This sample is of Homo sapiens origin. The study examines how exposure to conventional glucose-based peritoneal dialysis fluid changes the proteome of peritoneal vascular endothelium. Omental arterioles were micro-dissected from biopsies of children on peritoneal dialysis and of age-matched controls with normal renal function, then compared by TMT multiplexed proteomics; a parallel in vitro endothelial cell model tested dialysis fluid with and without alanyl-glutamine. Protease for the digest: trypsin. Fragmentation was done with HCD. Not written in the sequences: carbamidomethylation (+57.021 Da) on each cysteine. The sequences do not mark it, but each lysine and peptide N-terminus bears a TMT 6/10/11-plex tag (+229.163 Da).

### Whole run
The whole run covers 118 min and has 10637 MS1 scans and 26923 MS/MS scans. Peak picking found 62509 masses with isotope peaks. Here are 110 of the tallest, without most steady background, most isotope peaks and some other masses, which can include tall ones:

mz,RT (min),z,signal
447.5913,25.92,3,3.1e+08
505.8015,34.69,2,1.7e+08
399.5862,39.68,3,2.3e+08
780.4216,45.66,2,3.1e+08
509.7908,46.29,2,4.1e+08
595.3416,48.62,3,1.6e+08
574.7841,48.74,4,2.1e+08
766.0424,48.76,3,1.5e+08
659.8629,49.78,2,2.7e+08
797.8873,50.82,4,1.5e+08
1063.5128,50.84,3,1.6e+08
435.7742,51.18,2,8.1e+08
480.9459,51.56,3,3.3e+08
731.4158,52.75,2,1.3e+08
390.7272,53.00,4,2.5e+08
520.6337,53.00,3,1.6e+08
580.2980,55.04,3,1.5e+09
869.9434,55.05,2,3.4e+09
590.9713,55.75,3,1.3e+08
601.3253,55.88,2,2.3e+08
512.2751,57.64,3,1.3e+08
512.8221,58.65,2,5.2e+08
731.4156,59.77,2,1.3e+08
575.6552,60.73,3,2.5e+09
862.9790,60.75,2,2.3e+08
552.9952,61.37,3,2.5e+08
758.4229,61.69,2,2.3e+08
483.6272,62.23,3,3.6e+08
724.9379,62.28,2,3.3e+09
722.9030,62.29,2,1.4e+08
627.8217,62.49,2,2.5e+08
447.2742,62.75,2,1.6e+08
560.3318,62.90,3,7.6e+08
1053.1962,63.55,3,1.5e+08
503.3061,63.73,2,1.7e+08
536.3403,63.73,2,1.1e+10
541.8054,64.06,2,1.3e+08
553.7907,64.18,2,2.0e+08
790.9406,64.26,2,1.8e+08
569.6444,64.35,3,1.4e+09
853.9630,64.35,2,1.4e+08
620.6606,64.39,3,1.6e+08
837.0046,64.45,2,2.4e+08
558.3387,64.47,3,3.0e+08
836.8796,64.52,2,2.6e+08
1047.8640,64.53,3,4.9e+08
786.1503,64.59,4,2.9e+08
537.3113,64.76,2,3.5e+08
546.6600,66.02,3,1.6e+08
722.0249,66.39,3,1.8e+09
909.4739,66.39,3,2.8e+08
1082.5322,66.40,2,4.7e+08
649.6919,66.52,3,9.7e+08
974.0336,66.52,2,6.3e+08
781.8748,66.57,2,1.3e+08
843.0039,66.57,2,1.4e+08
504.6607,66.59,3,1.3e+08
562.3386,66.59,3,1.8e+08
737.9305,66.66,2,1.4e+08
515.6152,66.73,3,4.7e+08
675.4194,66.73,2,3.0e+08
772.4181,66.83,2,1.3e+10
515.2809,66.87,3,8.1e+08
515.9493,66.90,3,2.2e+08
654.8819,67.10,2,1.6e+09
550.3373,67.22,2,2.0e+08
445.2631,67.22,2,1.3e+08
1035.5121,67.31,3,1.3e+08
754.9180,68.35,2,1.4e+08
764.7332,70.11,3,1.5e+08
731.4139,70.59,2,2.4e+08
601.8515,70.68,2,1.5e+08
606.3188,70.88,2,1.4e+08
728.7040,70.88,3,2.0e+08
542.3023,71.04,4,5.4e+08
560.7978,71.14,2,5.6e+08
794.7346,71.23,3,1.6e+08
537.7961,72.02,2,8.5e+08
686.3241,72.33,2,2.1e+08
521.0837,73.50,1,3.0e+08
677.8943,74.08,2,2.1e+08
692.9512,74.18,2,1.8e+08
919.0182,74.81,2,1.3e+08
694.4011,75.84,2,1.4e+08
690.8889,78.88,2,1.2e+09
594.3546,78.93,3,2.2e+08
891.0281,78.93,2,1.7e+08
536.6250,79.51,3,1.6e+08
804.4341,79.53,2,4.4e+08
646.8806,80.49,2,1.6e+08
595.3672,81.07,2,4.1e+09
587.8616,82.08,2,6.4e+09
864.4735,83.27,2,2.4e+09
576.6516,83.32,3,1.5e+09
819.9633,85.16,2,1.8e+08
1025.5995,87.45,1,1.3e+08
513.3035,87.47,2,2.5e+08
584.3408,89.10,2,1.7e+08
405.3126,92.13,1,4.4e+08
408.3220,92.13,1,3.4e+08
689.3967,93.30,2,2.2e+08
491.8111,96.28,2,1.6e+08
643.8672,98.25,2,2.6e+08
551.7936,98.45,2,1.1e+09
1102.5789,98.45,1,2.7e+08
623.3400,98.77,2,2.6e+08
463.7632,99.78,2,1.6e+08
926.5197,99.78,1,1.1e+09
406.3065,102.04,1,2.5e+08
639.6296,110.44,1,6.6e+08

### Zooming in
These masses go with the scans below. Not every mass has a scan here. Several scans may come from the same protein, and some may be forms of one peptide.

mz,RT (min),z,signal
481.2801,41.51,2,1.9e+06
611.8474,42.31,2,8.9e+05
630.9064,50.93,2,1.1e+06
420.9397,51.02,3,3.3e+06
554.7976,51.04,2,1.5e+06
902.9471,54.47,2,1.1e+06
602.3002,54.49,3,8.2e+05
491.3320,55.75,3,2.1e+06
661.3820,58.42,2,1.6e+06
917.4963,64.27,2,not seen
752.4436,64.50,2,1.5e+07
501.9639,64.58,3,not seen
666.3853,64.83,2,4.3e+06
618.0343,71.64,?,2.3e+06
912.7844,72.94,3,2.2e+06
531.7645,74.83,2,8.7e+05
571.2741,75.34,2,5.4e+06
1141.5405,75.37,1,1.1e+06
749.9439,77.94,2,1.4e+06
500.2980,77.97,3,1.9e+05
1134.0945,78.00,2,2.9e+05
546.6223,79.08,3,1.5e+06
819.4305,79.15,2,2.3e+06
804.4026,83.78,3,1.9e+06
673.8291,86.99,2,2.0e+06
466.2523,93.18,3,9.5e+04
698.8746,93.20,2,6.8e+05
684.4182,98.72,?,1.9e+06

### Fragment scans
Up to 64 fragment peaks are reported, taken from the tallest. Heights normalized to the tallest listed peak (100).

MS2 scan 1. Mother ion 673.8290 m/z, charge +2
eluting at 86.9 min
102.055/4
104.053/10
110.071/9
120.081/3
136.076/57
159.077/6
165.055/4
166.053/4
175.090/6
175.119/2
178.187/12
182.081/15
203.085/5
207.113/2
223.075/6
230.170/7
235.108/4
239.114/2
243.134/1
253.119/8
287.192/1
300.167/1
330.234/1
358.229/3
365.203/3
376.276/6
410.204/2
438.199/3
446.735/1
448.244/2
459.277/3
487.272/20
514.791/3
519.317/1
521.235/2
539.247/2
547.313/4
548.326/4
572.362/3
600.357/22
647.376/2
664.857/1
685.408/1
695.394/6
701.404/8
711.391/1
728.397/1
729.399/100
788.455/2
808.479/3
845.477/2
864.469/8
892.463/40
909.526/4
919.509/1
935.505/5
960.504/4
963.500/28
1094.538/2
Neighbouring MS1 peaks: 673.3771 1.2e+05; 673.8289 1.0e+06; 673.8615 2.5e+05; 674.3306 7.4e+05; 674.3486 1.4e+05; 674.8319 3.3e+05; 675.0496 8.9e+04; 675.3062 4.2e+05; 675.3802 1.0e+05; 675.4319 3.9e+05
Explained peaks: y(1) = 182.08 | y(2) = 253.12 | b(1) = 287.19 | b(2) = 358.23 | b(3) = 487.27 | b(4) = 600.36 | b(5) = 729.40 | b(6) = 892.46 | b(7) = 963.50 | b(8) = 1094.54 | y(2)-H2O = 235.11 | b(5)-H2O = 711.39 | a(2) = 330.23 | a(3) = 459.28 | a(4) = 572.36 | a(5) = 701.40 | a(6) = 864.47 | a(7) = 935.51 | internal AM-CO = 175.09 | internal AM = 203.09 | internal EI = 243.13 | immonium E = 102.06 | immonium M = 104.05 | immonium Y = 136.08 | whole tag = 230.17
Peptide candidates:
#1 GAEIEYAMAY [0.99]
Source protein: Myeloid-derived growth factor (MYDGF, Q969H8)

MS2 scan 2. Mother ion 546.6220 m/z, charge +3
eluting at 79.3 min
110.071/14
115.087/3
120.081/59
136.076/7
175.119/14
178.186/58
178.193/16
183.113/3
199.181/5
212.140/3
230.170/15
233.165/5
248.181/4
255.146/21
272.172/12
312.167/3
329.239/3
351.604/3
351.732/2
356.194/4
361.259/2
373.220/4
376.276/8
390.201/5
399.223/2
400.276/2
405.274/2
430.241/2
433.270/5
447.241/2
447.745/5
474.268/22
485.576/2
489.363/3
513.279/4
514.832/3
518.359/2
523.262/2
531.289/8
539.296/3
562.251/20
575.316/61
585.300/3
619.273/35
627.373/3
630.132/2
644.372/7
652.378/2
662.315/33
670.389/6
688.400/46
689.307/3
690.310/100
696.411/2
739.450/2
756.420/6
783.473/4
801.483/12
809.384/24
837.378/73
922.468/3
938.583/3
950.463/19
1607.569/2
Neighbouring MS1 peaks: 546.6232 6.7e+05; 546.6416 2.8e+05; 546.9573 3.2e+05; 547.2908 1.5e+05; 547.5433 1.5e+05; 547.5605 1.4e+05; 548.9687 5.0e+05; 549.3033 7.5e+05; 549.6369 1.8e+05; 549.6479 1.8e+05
Explained peaks: y(1) = 175.12 | y(2) = 272.17 | y(3) = 373.22 | y(4) = 474.27 | y(5) = 575.32 | y(6) = 688.40 | y(7) = 801.48 | b(1) = 390.20 | b(3) = 562.25 | b(4) = 619.27 | b(5) = 690.31 | b(6) = 837.38 | b(7) = 950.46 | y(2)-NH3 = 255.15 | y(3)-NH3 = 356.19 | y(6)-H2O = 670.39 | y(7)-H2O = 783.47 | a(5) = 662.32 | a(6) = 809.38 | a(7) = 922.47 | immonium F = 120.08 | whole tag = 230.17
Peptide candidates:
#1 CGDGAFLLTTTPR [0.99]
Source protein: Paraspeckle component 1 (PSPC1, Q8WXF1)

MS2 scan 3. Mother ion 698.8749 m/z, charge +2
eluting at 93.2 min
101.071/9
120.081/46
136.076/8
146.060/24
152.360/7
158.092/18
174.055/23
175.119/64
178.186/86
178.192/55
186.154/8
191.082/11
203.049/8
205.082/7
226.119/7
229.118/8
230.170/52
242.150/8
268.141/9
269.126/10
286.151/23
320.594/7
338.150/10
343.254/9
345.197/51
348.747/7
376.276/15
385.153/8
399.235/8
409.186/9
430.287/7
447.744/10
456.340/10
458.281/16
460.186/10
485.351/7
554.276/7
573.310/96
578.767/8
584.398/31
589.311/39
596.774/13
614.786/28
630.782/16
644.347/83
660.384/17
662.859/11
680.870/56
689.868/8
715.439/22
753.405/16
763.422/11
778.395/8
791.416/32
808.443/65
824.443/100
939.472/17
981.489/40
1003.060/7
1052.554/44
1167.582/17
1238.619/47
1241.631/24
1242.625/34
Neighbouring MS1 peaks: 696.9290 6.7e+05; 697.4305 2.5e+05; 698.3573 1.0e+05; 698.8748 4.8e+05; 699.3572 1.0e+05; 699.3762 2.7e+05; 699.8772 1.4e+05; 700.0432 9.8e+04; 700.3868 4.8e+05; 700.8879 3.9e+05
Explained peaks: y(1) = 175.12 | y(5) = 753.41 | y(6) = 824.44 | y(7) = 939.47 | y(8) = 1052.55 | b(1) = 345.20 | b(2) = 458.28 | b(3) = 573.31 | b(4) = 644.35 | b(5) = 791.42 | b(6) = 981.49 | y(1)-NH3 = 158.09 | y(2)-NH3 = 286.15 | y(3)-NH3 = 399.24 | y(4)-NH3 = 589.31 | a(2) = 430.29 | a(5) = 763.42 | precursor-H2O++ = 689.87 | internal ID = 229.12 | internal LQ = 242.15 | internal FW(kyn) = 338.15 | internal AFW(kyn) = 409.19 | immonium Q = 101.07 | immonium F = 120.08 | whole tag = 230.17
Peptide candidates:
#1 DIDAFW(kyn)LQR [0.90]
Source protein: U5 small nuclear ribonucleoprotein 200 kDa helicase (SNRNP200, O75643)

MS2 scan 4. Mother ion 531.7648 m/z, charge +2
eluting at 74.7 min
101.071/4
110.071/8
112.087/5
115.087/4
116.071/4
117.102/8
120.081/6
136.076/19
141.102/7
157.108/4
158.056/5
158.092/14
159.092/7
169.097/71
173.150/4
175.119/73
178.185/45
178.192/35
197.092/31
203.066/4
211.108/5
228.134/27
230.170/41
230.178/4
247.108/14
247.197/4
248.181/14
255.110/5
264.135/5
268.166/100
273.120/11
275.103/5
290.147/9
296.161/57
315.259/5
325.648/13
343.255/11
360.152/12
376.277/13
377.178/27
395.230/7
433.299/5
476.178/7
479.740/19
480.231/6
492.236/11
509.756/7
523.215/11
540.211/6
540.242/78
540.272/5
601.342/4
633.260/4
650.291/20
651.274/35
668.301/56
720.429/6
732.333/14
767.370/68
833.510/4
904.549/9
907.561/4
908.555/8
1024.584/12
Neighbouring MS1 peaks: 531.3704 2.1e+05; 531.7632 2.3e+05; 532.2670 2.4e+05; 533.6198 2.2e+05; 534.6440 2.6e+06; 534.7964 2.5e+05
Explained peaks: nothing assigned
Peptide candidates: no reliable match

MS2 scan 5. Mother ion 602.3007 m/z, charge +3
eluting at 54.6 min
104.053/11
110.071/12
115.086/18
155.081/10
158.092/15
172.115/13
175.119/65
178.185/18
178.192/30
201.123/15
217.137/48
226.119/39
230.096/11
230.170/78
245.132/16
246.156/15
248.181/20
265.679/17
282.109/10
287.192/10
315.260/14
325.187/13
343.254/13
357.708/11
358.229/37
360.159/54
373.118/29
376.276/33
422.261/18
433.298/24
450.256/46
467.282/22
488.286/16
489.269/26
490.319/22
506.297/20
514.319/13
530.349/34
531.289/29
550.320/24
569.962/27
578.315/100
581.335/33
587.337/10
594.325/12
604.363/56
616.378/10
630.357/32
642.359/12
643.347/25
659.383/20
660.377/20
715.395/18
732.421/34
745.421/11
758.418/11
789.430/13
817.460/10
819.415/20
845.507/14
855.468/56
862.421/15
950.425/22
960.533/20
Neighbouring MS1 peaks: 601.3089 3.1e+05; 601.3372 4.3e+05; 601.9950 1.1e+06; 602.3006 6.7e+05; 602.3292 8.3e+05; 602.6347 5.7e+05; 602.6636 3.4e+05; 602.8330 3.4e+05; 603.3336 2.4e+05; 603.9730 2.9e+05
Explained peaks: y(1) = 175.12 | y(4) = 531.29 | y(5) = 630.36 | y(6) = 758.42 | y(7) = 855.47 | b(1) = 287.19 | b(2) = 450.26 | b(3) = 578.32 | b(6) = 950.43 | y(1)-NH3 = 158.09 | a(2) = 422.26 | a(3) = 550.32 | internal PQV = 325.19 | internal PCD = 373.12 | whole tag = 230.17
Peptide candidates:
#1 GYQPCDPQVIQDR [0.99]
Source protein: Spectrin beta chain, erythrocytic (SPTB, P11277)

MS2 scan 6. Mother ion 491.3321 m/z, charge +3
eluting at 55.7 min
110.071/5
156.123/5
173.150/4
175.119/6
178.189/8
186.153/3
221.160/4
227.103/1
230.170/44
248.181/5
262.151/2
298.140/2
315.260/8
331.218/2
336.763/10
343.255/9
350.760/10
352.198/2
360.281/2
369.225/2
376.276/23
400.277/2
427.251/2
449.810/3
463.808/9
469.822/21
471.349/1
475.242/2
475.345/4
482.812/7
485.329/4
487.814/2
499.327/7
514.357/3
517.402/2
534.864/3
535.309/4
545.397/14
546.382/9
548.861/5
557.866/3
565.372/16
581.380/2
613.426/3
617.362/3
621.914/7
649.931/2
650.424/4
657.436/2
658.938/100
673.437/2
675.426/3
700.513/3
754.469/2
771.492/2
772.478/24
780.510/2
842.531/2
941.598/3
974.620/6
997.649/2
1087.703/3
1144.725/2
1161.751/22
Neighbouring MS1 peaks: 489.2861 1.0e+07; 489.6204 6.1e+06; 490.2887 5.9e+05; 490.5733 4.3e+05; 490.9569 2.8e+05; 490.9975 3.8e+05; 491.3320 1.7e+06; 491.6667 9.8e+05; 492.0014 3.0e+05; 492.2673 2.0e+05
Explained peaks: y(1) = 376.28 | y(2) = 475.35 | y(3) = 546.38 | y(4) = 675.43 | y(5) = 772.48 | y(6)++ = 565.37 | b(1) = 343.26 | b(2) = 700.51 | b(2)++ = 350.76 | b(4)++ = 463.81 | b(5) = 997.65 | b(5)++ = 499.33 | b(6)++ = 548.86 | y(5)-H2O = 754.47 | a(1) = 315.26 | precursor-H2O+++ = 485.33 | internal PEA = 298.14 | whole tag = 230.17
Peptide candidates:
#1 IKPEAVK [0.99]
Source protein: Galectin-10 (CLC, Q05315)

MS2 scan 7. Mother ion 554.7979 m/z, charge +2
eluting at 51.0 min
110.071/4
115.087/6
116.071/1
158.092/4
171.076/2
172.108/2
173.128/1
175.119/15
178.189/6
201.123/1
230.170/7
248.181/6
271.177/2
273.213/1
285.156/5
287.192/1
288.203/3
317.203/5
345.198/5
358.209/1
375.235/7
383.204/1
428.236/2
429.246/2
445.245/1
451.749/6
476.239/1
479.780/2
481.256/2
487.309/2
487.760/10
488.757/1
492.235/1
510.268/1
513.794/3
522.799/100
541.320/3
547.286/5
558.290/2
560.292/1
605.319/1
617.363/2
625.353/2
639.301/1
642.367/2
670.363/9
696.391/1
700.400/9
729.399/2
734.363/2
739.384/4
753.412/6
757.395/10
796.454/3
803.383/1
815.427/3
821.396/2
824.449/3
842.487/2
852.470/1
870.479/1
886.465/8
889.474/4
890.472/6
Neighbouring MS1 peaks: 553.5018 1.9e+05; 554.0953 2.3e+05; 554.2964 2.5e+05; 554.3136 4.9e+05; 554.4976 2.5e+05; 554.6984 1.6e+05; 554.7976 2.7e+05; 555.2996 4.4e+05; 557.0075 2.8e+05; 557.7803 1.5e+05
Explained peaks: y(1) = 175.12 | y(2) = 288.20 | y(3) = 375.24 | y(5) = 617.36 | b(1) = 345.20 | b(2) = 492.24 | b(3) = 605.32 | b(4) = 734.36 | b(5) = 821.40 | y(1)-NH3 = 158.09 | y(2)-NH3 = 271.18 | y(3)-NH3 = 358.21 | y(6)-CH4SO = 700.40 | b(2)-CH4SO = 428.24 | b(3)-CH4SO = 541.32 | b(4)-CH4SO = 670.36 | b(5)-CH4SO = 757.40 | b(5)-H2O = 803.38 | b(6)-CH4SO = 870.48 | a(1) = 317.20 | precursor-CH4SO++ = 522.80 | whole tag = 230.17
Peptide candidates:
#1 DM(ox)LESIR [0.99]
Source protein: Annexin A2 (ANXA2, P07355) (or a close relative)

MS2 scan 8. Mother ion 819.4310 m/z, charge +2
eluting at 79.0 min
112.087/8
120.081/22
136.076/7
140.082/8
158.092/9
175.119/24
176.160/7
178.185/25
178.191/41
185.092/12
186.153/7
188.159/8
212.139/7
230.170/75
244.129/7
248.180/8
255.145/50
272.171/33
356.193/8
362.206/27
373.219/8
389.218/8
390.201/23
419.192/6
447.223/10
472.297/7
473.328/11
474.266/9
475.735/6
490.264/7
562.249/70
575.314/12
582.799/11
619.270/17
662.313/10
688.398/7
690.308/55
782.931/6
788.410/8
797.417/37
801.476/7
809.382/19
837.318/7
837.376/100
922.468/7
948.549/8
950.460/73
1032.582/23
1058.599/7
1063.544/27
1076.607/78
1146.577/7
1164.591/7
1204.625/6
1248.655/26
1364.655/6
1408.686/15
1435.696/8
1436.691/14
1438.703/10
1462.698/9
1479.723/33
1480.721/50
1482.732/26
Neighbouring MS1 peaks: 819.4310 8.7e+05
The same neutral mass as scan 2, in a different charge state and at about the same time. Recurring here: scan 2's b(7), y(1), y(2), y(3), y(4), y(5), y(6) and y(7).
Explained peaks: y(1) = 175.12 | y(2) = 272.17 | y(3) = 373.22 | y(4) = 474.27 | y(5) = 575.31 | y(6) = 688.40 | y(7) = 801.48 | y(8) = 948.55 | y(10) = 1076.61 | y(12) = 1248.66 | b(1) = 390.20 | b(2) = 447.22 | b(3) = 562.25 | b(4) = 619.27 | b(5) = 690.31 | b(6) = 837.38 | b(7) = 950.46 | b(8) = 1063.54 | b(9) = 1164.59 | y(1)-NH3 = 158.09 | y(2)-NH3 = 255.15 | y(3)-NH3 = 356.19 | y(10)-H2O = 1058.60 | b(9)-H2O = 1146.58 | a(1) = 362.21 | a(5) = 662.31 | a(6) = 809.38 | a(7) = 922.47 | internal GAFL = 389.22 | immonium R-NH3 = 112.09 | immonium F = 120.08 | whole tag = 230.17
Peptide candidates:
#1 CGDGAFLLTTTPR [0.99]
Source protein: Paraspeckle component 1 (PSPC1, Q8WXF1)

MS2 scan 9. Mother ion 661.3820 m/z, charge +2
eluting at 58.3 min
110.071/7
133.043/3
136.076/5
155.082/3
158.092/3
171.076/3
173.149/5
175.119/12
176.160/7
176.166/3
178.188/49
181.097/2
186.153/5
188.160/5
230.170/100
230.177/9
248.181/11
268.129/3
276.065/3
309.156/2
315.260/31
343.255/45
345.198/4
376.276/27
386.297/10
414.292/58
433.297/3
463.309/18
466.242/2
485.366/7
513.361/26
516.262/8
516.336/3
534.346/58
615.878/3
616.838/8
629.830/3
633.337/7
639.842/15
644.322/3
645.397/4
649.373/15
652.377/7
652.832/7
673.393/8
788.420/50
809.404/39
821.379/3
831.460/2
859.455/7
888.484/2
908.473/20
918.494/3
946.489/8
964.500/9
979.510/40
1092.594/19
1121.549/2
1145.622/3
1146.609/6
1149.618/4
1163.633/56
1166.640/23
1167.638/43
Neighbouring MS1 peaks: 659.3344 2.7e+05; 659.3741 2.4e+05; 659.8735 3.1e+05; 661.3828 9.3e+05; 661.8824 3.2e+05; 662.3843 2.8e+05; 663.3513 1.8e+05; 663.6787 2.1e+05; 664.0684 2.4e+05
Explained peaks: y(1) = 376.28 | y(2) = 463.31 | y(3) = 534.35 | y(4) = 649.37 | y(5) = 809.40 | y(6) = 908.47 | y(7) = 979.51 | b(1) = 343.26 | b(2) = 414.29 | b(3) = 513.36 | b(4) = 673.39 | b(5) = 788.42 | b(6) = 859.46 | b(7) = 946.49 | y(3)-H2O = 516.34 | a(1) = 315.26 | a(2) = 386.30 | a(3) = 485.37 | a(4) = 645.40 | a(6) = 831.46 | a(7) = 918.49 | precursor-H2O++ = 652.38 | internal CD = 276.07 | immonium C(cam) = 133.04 | whole tag = 230.17
Peptide candidates:
#1 LAVCDASK [0.99]
Source protein: WD repeat-containing protein 1 (WDR1, O75083)

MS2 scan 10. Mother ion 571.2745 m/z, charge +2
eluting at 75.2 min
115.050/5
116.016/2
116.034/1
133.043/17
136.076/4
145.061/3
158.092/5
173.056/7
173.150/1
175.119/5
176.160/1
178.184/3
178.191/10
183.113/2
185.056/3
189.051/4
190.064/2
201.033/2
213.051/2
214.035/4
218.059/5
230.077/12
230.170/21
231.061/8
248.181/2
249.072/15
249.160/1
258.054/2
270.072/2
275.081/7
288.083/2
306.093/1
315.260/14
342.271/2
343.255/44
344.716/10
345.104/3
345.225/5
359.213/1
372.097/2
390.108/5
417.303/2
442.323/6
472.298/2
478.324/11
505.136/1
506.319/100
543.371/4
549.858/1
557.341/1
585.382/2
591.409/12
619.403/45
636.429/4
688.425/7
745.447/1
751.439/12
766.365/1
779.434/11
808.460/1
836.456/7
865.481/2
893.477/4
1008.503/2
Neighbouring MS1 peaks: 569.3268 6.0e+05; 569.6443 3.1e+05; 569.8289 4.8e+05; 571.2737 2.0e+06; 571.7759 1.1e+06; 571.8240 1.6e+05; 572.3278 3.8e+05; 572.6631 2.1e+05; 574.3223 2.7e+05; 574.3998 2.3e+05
Explained peaks: y(2) = 249.07 | y(3) = 306.09 | b(1) = 343.26 | b(2) = 506.32 | b(3) = 619.40 | b(4) = 779.43 | b(5) = 836.46 | b(6) = 893.48 | b(7) = 1008.50 | y(1)-H2O = 116.03 | y(2)-H2O = 231.06 | y(3)-H2O = 288.08 | y(4)-H2O = 345.10 | y(5)-H2O = 505.14 | a(1) = 315.26 | a(2) = 478.32 | a(3) = 591.41 | a(4) = 751.44 | a(5) = 808.46 | a(6) = 865.48 | internal GG = 115.05 | internal GD-CO = 145.06 | internal GD = 173.06 | internal CG-CO = 190.06 | internal CG = 218.06 | internal GGD = 230.08 | internal CGG = 275.08 | internal CGGD = 390.11 | immonium C(cam) = 133.04 | immonium Y = 136.08 | whole tag = 230.17
Peptide candidates:
#1 LYLCGGDD [0.99]
Source protein: Annexin A2 (ANXA2, P07355) (or a close relative)

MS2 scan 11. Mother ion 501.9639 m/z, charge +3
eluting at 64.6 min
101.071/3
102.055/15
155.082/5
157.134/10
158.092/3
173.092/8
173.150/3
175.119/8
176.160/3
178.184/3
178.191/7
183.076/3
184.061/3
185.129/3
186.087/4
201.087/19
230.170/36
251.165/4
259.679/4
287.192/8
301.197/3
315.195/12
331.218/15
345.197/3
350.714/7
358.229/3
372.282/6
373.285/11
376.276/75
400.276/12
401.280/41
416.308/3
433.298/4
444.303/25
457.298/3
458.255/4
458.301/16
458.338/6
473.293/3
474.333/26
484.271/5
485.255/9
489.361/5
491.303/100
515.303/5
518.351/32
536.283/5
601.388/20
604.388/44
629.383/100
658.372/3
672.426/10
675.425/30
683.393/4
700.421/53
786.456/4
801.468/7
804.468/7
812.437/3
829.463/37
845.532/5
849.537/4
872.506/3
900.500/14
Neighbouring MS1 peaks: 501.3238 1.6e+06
Explained peaks: y(1) = 376.28 | y(2) = 491.30 | y(3) = 604.39 | y(4) = 675.43 | y(5) = 804.47 | b(1) = 331.22 | b(2) = 444.30 | b(4) = 629.38 | b(5) = 700.42 | b(6) = 829.46 | b(7) = 900.50 | y(2)-H2O = 473.29 | y(5)-H2O = 786.46 | b(5)-NH3 = 683.39 | b(6)-NH3 = 812.44 | a(2) = 416.31 | a(4) = 601.39 | a(5) = 672.43 | a(6) = 801.47 | a(7) = 872.51 | internal AL-CO = 157.13 | internal GQ-CO = 158.09 | internal AE-CO = 173.09 | internal AE-H2O = 183.08 | internal AL = 185.13 | internal GQ = 186.09 | internal AE = 201.09 | immonium Q = 101.07 | immonium E = 102.06 | whole tag = 230.17
Peptide candidates:
#1 TLGQAEALDK [0.99]
Source protein: Adenylate kinase 4, mitochondrial (AK4, P27144)

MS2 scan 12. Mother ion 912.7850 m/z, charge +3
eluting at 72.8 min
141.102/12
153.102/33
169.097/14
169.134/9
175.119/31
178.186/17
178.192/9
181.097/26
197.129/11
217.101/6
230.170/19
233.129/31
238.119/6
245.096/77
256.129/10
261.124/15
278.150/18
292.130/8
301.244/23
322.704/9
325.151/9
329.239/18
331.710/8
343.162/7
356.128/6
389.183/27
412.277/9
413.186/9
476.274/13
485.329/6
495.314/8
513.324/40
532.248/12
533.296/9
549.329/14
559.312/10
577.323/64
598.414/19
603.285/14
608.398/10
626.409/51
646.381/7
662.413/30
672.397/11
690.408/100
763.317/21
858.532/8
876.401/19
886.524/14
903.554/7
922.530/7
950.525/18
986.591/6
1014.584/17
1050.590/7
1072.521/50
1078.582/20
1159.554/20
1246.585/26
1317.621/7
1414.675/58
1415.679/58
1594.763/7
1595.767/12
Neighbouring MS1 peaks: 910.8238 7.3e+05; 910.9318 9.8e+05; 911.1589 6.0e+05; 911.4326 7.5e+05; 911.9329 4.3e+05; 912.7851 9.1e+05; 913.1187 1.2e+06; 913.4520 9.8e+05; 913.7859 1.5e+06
Explained peaks: y(1) = 175.12 | y(4)++ = 238.12 | y(5) = 532.25 | y(6) = 603.29 | y(7) = 763.32 | y(8) = 876.40 | y(10) = 1072.52 | y(11) = 1159.55 | y(12) = 1246.59 | y(13) = 1317.62 | y(14) = 1414.68 | b(1) = 329.24 | b(2) = 476.27 | b(3) = 577.32 | b(4) = 690.41 | b(6) = 950.53 | b(7) = 1078.58 | y(16)-CH4SO = 1594.76 | b(2)-CH4SO = 412.28 | b(3)-CH4SO = 513.32 | b(3)-H2O = 559.31 | b(4)-CH4SO = 626.41 | b(4)-H2O = 672.40 | b(6)-CH4SO = 886.52 | b(7)-CH4SO = 1014.58 | a(1) = 301.24 | a(3) = 549.33 | a(4) = 662.41 | a(6) = 922.53 | a(7) = 1050.59 | internal PA-CO = 141.10 | internal PA = 169.10 | internal PV-CO = 169.13 | internal PV = 197.13 | internal PM(ox)-CO = 217.10 | internal PY-CO = 233.13 | internal PM(ox) = 245.10 | internal PAS = 256.13 | internal PY = 261.12 | internal YQ = 292.13 | internal PASS = 343.16 | internal PYQ = 389.18 | internal PM(ox)PA = 413.19 | whole tag = 230.17 | y(14) M+1 = 1415.68 | y(16)-CH4SO M+1 = 1595.77
Peptide candidates:
#1 VM(ox)TIPYQPM(ox)PASSPVICAGGQDR [0.99]
Source protein: Poly(rC)-binding protein 1 (PCBP1, Q15365)

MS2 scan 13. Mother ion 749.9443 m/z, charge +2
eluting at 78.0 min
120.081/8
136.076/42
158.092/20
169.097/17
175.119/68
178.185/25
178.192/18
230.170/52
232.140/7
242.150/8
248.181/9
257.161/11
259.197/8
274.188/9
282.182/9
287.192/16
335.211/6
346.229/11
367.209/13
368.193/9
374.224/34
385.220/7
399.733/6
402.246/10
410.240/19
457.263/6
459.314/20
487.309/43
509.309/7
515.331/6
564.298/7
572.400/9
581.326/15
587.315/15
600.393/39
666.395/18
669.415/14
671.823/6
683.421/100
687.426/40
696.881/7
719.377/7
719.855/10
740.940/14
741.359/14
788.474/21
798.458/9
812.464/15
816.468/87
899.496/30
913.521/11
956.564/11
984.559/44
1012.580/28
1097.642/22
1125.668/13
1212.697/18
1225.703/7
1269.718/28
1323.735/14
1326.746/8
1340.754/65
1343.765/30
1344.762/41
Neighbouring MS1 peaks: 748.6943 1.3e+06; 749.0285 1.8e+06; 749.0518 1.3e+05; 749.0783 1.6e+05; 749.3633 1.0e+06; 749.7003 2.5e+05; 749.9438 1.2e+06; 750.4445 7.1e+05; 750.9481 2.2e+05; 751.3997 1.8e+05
Explained peaks: y(1) = 175.12 | y(2) = 274.19 | y(3) = 402.25 | y(4) = 515.33 | y(6) = 683.42 | y(7) = 812.46 | y(8) = 899.50 | y(9) = 1012.58 | y(10) = 1125.67 | y(11) = 1212.70 | b(1) = 287.19 | b(2) = 374.22 | b(3) = 487.31 | b(4) = 600.39 | b(5) = 687.43 | b(6) = 816.47 | b(7) = 913.52 | b(8) = 984.56 | b(9) = 1097.64 | b(10) = 1225.70 | y(1)-NH3 = 158.09 | y(2)-NH3 = 257.16 | y(3)-NH3 = 385.22 | y(6)-NH3 = 666.40 | b(5)-H2O = 669.42 | b(6)-H2O = 798.46 | a(1) = 259.20 | a(2) = 346.23 | a(3) = 459.31 | a(4) = 572.40 | a(6) = 788.47 | a(8) = 956.56 | precursor-H2O++ = 740.94 | internal PA = 169.10 | internal IQ = 242.15 | internal PAI = 282.18 | internal PAIQ = 410.24 | internal PAIQV = 509.31 | whole tag = 230.17
Peptide candidates:
#1 GSLLSEPAIQVR [0.99]
Source protein: Kinesin-like protein KIF13B (KIF13B, Q9NQT8)

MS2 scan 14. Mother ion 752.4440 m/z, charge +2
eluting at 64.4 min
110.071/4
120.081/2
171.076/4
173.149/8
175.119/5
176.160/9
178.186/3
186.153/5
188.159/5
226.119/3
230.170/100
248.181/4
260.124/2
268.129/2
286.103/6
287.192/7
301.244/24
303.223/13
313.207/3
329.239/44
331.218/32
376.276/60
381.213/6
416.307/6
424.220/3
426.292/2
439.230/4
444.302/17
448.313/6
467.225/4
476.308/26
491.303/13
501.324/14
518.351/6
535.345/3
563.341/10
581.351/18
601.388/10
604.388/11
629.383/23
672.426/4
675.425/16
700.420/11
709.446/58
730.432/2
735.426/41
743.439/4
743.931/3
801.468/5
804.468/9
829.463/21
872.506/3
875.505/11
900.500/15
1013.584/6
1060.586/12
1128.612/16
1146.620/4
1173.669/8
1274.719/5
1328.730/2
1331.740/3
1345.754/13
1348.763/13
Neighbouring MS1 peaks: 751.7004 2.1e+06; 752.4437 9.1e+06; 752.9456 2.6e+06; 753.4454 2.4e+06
Same neutral mass as scan 11, in a different charge state and at about the same time. Recurring here: that scan's b(5), b(6), b(7), y(1), y(2), y(3), y(4) and y(5).
Explained peaks: y(1) = 376.28 | y(2) = 491.30 | y(3) = 604.39 | y(4) = 675.43 | y(5) = 804.47 | y(6) = 875.51 | y(8) = 1060.59 | y(9) = 1173.67 | b(1) = 331.22 | b(2) = 444.30 | b(3) = 501.32 | b(4) = 629.38 | b(5) = 700.42 | b(6) = 829.46 | b(7) = 900.50 | b(8) = 1013.58 | b(9) = 1128.61 | b(2)-H2O = 426.29 | a(1) = 303.22 | a(2) = 416.31 | a(4) = 601.39 | a(5) = 672.43 | a(6) = 801.47 | a(7) = 872.51 | precursor-H2O++ = 743.44 | precursor-NH3++ = 743.93 | whole tag = 230.17
Peptide candidates:
#1 TLGQAEALDK [0.99]
Source protein: Adenylate kinase 4, mitochondrial (AK4, P27144)

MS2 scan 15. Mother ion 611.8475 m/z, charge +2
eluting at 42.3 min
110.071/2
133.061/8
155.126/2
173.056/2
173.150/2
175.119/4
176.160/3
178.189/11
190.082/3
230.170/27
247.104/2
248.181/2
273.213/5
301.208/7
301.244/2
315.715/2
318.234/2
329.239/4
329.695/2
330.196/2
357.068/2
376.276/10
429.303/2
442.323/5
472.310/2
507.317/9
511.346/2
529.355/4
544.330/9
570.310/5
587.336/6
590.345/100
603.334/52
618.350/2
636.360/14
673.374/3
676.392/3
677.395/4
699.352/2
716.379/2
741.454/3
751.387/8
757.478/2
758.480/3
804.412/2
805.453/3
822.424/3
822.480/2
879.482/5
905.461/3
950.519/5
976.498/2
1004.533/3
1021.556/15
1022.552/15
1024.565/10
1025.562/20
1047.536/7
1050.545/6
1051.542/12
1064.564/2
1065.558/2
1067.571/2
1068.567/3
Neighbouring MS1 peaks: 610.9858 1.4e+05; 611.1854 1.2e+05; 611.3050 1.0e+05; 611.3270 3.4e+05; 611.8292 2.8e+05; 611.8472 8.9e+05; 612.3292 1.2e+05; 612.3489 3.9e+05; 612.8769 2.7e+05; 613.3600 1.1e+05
Explained peaks: y(1) = 376.28 | y(2) = 507.32 | y(3) = 636.36 | b(1) = 301.21 | b(4) = 587.34 | b(5) = 716.38 | y(3)-H2O = 618.35 | y(6)-NH3 = 905.46 | b(4)-NH3 = 570.31 | b(5)-NH3 = 699.35 | a(1) = 273.21 | precursor-NH3++ = 603.33 | whole tag = 230.17
Peptide candidates:
#1 AQSAEMK [0.85]
Source protein: Nonsense-mediated mRNA decay factor SMG9 (SMG9, Q9H0W8)

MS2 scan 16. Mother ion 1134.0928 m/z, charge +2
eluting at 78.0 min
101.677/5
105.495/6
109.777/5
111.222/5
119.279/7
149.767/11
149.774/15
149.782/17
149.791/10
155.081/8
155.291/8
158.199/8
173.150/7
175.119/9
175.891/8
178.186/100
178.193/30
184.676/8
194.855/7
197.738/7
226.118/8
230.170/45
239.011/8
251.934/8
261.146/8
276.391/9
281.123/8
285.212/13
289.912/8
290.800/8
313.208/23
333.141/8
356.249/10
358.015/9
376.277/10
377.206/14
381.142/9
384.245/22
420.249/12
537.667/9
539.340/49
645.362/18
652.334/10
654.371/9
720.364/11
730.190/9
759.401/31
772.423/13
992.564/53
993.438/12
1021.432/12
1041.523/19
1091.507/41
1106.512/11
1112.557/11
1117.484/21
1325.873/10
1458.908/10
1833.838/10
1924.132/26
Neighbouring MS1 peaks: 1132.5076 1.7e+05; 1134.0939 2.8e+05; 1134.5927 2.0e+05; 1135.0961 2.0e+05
Explained peaks: nothing assigned
Peptide candidates: unidentified

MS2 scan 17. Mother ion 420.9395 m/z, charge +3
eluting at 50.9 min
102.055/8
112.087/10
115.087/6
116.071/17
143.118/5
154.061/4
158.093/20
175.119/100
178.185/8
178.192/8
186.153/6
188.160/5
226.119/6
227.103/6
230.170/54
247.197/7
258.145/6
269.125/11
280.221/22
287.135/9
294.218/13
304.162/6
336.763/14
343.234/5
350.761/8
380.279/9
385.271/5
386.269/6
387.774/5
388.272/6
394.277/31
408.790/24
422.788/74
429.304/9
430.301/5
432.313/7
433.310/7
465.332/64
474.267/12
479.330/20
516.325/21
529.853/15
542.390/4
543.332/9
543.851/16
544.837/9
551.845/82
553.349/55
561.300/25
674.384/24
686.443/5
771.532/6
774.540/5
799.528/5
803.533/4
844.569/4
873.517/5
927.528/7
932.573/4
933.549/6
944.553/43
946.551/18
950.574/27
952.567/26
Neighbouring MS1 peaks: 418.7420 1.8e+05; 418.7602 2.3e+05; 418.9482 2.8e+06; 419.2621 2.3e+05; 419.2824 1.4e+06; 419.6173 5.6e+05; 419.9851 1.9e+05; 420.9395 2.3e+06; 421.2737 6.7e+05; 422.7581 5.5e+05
Explained peaks: y(1) = 175.12 | y(2) = 304.16 | y(4) = 474.27 | y(5) = 561.30 | y(6) = 674.38 | b(1)++ = 294.22 | b(2)++ = 350.76 | b(3)++ = 394.28 | b(4) = 844.57 | b(4)++ = 422.79 | b(5)++ = 479.33 | b(6)++ = 543.85 | y(1)-NH3 = 158.09 | y(2)-NH3 = 287.14 | b(3)-H2O++ = 385.27 | internal LSG = 258.15 | immonium E = 102.06 | immonium R-NH3 = 112.09 | whole tag = 230.17
Peptide candidates:
#1 KLSGLER [0.95]
Source protein: Spectrin beta chain, erythrocytic (SPTB, P11277) (or a close relative)

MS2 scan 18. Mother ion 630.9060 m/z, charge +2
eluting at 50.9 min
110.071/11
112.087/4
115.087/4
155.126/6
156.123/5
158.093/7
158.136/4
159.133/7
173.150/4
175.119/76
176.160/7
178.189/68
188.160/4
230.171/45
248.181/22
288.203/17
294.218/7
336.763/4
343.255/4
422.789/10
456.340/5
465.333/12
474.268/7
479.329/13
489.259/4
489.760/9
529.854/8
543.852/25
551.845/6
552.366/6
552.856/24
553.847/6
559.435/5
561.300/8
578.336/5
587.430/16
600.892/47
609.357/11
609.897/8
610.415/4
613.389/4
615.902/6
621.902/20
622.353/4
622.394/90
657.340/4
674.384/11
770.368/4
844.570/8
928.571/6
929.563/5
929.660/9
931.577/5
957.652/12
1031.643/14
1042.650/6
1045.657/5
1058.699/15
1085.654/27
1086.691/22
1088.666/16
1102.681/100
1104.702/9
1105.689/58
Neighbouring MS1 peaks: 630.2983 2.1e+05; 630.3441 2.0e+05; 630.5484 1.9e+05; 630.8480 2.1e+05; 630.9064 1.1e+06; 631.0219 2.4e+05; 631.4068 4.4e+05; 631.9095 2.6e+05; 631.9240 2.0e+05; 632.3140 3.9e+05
Same neutral mass as scan 17, at another charge and at about the same time. The peaks in common include scan 17's b(4), b(4)++, b(5)++, b(6)++, y(1), y(4), y(5) and y(6).
Explained peaks: y(1) = 175.12 | y(4) = 474.27 | y(5) = 561.30 | y(6) = 674.38 | b(1) = 587.43 | b(4) = 844.57 | b(4)++ = 422.79 | b(5) = 957.65 | b(5)++ = 479.33 | b(6) = 1086.69 | b(6)++ = 543.85 | y(1)-NH3 = 158.09 | a(1) = 559.44 | a(5) = 929.66 | a(6) = 1058.70 | precursor-H2O++ = 621.90 | precursor-NH3++ = 622.39 | immonium R-NH3 = 112.09 | whole tag = 230.17
Peptide candidates:
#1 KLSGLER [0.95]
Source protein: Spectrin beta chain, erythrocytic (SPTB, P11277) (or a close relative)

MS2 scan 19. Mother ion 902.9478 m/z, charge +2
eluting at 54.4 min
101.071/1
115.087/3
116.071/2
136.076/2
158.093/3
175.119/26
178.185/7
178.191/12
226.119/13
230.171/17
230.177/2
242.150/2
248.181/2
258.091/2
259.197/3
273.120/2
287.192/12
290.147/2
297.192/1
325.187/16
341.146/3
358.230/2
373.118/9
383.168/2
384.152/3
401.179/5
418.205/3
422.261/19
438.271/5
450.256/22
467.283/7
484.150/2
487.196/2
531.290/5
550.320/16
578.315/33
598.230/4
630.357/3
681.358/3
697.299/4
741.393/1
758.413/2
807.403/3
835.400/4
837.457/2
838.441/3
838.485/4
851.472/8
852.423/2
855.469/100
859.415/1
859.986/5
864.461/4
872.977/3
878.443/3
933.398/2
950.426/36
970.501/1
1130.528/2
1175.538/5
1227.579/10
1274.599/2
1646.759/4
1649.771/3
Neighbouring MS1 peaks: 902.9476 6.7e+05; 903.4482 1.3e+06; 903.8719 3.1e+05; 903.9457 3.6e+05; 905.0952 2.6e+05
Same neutral mass as scan 5, at another charge and at about the same time. The peaks in common include scan 5's b(2), b(3), b(6), y(1), y(4), y(5), y(6) and y(7).
Explained peaks: y(1) = 175.12 | y(2) = 290.15 | y(3) = 418.21 | y(4) = 531.29 | y(5) = 630.36 | y(6) = 758.41 | y(7) = 855.47 | y(8) = 970.50 | y(9) = 1130.53 | y(10) = 1227.58 | b(1) = 287.19 | b(2) = 450.26 | b(3) = 578.32 | b(5) = 835.40 | b(6) = 950.43 | b(8) = 1175.54 | b(9) = 1274.60 | y(1)-NH3 = 158.09 | y(2)-NH3 = 273.12 | y(3)-NH3 = 401.18 | y(6)-NH3 = 741.39 | y(7)-H2O = 837.46 | y(7)-NH3 = 838.44 | b(6)-NH3 = 933.40 | a(1) = 259.20 | a(2) = 422.26 | a(3) = 550.32 | a(5) = 807.40 | internal QP = 226.12 | internal IQ = 242.15 | internal PC = 258.09 | internal PQV = 325.19 | internal DPQ = 341.15 | internal PCD = 373.12 | internal PQVI = 438.27 | internal PCDPQ = 598.23 | internal PQVIQD = 681.36 | internal PCDPQV = 697.30 | immonium Q = 101.07 | immonium Y = 136.08 | whole tag = 230.17
Peptide candidates:
#1 GYQPCDPQVIQDR [0.99]
Source protein: Spectrin beta chain, erythrocytic (SPTB, P11277)

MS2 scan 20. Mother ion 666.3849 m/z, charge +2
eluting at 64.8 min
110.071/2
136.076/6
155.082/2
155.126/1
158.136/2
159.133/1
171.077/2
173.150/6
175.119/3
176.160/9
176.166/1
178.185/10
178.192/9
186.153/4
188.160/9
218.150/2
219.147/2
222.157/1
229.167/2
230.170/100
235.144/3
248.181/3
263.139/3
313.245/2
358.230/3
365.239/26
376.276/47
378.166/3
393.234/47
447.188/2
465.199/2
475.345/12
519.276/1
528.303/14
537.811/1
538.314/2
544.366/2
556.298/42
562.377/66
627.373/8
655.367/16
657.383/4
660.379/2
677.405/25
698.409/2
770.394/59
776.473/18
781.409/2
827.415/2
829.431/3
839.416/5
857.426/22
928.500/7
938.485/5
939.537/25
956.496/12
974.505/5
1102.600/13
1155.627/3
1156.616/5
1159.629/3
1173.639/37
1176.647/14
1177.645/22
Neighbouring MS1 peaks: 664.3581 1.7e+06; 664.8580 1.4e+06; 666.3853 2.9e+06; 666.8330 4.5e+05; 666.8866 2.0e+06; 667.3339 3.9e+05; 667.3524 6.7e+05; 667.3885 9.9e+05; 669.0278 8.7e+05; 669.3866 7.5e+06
Explained peaks: y(1) = 376.28 | y(2) = 475.35 | y(3) = 562.38 | y(4) = 677.41 | y(5) = 776.47 | y(6) = 939.54 | b(1) = 393.23 | b(2) = 556.30 | b(3) = 655.37 | b(4) = 770.39 | b(5) = 857.43 | b(6) = 956.50 | y(3)-H2O = 544.37 | y(4)-NH3 = 660.38 | b(5)-H2O = 839.42 | b(6)-H2O = 938.49 | a(1) = 365.24 | a(2) = 528.30 | a(3) = 627.37 | a(5) = 829.43 | a(6) = 928.50 | precursor-H2O++ = 657.38 | internal YV-CO = 235.14 | internal YV = 263.14 | internal YVD = 378.17 | internal YVDS = 465.20 | immonium Y = 136.08 | whole tag = 230.17
Peptide candidates:
#1 YYVDSVK [0.99]
Source protein: Immunoglobulin heavy variable 3-7 (IGHV3-7, P01780)

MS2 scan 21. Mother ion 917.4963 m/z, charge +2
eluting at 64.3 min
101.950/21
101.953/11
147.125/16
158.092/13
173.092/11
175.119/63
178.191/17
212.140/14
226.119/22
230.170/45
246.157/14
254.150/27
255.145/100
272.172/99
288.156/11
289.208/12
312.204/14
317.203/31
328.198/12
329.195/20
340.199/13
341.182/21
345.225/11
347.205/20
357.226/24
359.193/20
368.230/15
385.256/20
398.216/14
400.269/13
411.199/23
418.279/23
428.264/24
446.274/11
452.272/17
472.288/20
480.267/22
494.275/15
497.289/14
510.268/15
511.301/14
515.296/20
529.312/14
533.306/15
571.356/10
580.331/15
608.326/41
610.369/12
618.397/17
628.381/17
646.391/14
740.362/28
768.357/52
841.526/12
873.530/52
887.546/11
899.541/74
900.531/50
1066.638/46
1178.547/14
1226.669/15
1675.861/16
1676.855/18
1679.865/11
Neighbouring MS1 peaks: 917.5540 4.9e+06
Explained peaks: y(1) = 175.12 | y(3) = 345.23 | y(8) = 841.53 | y(10) = 1066.64 | y(11) = 1226.67 | b(1) = 317.20 | b(2) = 480.27 | b(3) = 608.33 | b(4) = 768.36 | b(8) = 1178.55 | y(1)-NH3 = 158.09 | y(3)-NH3 = 328.20 | a(1) = 289.21 | a(2) = 452.27 | a(3) = 580.33 | a(4) = 740.36 | internal PQGQ = 411.20 | internal PQGQV = 510.27 | whole tag = 230.17
Peptide candidates:
#1 SYQCPQGQVIVAVR [0.99]
Source protein: Dermatopontin (DPT, Q07507)

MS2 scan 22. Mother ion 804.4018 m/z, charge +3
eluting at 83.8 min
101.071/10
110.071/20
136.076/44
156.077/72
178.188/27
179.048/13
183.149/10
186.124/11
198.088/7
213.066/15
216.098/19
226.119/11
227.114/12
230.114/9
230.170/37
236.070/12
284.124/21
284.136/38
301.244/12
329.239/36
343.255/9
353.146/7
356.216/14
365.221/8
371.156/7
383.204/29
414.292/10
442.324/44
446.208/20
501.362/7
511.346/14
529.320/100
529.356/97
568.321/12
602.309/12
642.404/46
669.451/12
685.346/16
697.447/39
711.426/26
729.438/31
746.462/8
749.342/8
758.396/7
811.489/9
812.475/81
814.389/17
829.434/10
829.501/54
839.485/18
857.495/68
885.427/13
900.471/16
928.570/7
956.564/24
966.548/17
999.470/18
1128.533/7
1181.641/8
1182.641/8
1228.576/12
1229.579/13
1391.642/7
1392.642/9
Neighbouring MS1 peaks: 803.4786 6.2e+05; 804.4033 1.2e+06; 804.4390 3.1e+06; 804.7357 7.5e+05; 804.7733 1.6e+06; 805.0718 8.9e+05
Explained peaks: y(1) = 179.05 | y(2) = 236.07 | y(4) = 446.21 | y(5) = 602.31 | y(6) = 749.34 | b(1) = 343.26 | b(2) = 414.29 | b(3) = 529.32 | b(4) = 642.40 | b(5) = 729.44 | b(6) = 857.50 | b(7) = 956.56 | y(6)-CH4SO = 685.35 | y(7)-CH4SO = 814.39 | y(8)-CH4SO = 885.43 | y(9)-CH4SO = 999.47 | y(11)-CH4SO = 1228.58 | y(12)-CH4SO = 1391.64 | b(5)-H2O = 711.43 | b(6)-H2O = 839.49 | a(6) = 829.50 | a(7) = 928.57 | immonium Q = 101.07 | immonium Y = 136.08 | whole tag = 230.17 | y(11)-CH4SO M+1 = 1229.58 | y(12)-CH4SO M+1 = 1392.64
Peptide candidates:
#1 IADISQVYTQNAEM(ox)RPLGC [0.98]
Source protein: Proteasome subunit alpha type-6 (PSMA6, P60900)

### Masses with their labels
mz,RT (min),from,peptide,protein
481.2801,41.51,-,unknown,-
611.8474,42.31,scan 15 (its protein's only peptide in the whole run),AQSAEMK,SMG9 (rests on one peptide)
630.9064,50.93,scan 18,KLSGLER,SPTB (or a close relative)
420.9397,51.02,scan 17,KLSGLER,SPTB (or a close relative)
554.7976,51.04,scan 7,DM(ox)LESIR,ANXA2 (or a close relative)
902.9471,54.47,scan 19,GYQPCDPQVIQDR,SPTB
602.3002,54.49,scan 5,GYQPCDPQVIQDR,SPTB
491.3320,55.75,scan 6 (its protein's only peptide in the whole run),IKPEAVK,CLC (rests on one peptide)
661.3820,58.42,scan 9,LAVCDASK,WDR1
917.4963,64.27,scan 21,SYQCPQGQVIVAVR,DPT
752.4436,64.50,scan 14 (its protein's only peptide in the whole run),TLGQAEALDK,AK4 (rests on one peptide)
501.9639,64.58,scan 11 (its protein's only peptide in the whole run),TLGQAEALDK,AK4 (rests on one peptide)
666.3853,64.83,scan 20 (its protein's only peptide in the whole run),YYVDSVK,IGHV3-7 (rests on one peptide)
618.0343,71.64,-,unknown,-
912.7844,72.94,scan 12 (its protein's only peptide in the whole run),VM(ox)TIPYQPM(ox)PASSPVICAGGQDR,PCBP1 (rests on one peptide)
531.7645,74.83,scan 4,unknown,-
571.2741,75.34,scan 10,LYLCGGDD,ANXA2 (or a close relative)
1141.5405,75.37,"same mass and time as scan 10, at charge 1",LYLCGGDD,ANXA2 (or a close relative)
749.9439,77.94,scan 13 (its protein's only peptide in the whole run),GSLLSEPAIQVR,KIF13B (rests on one peptide)
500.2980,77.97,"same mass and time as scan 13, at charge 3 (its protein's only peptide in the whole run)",GSLLSEPAIQVR,KIF13B (rests on one peptide)
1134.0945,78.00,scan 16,unknown,-
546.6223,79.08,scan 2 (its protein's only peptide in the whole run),CGDGAFLLTTTPR,PSPC1 (rests on one peptide)
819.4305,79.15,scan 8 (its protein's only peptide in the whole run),CGDGAFLLTTTPR,PSPC1 (rests on one peptide)
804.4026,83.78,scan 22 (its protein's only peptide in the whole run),IADISQVYTQNAEM(ox)RPLGC,PSMA6 (rests on one peptide)
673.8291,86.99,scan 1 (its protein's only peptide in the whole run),GAEIEYAMAY,MYDGF (rests on one peptide)
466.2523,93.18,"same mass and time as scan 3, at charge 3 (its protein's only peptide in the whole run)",DIDAFW(kyn)LQR,SNRNP200 (rests on one peptide)
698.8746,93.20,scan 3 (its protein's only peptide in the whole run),DIDAFW(kyn)LQR,SNRNP200 (rests on one peptide)
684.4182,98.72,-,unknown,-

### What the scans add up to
- Scans 5, 17, 18 and 19: 2 peptides of Spectrin beta chain, erythrocytic (SPTB, P11277). These scans cover residues 599-611 and 996-1002 of its 2137 residues. 1 of the peptides could also come from a close relative.
- Scans 7 and 10: 2 peptides of Annexin A2 (ANXA2, P07355). These scans cover residues 239-245 and 332-339 of its 339 residues. Each could also come from a close relative.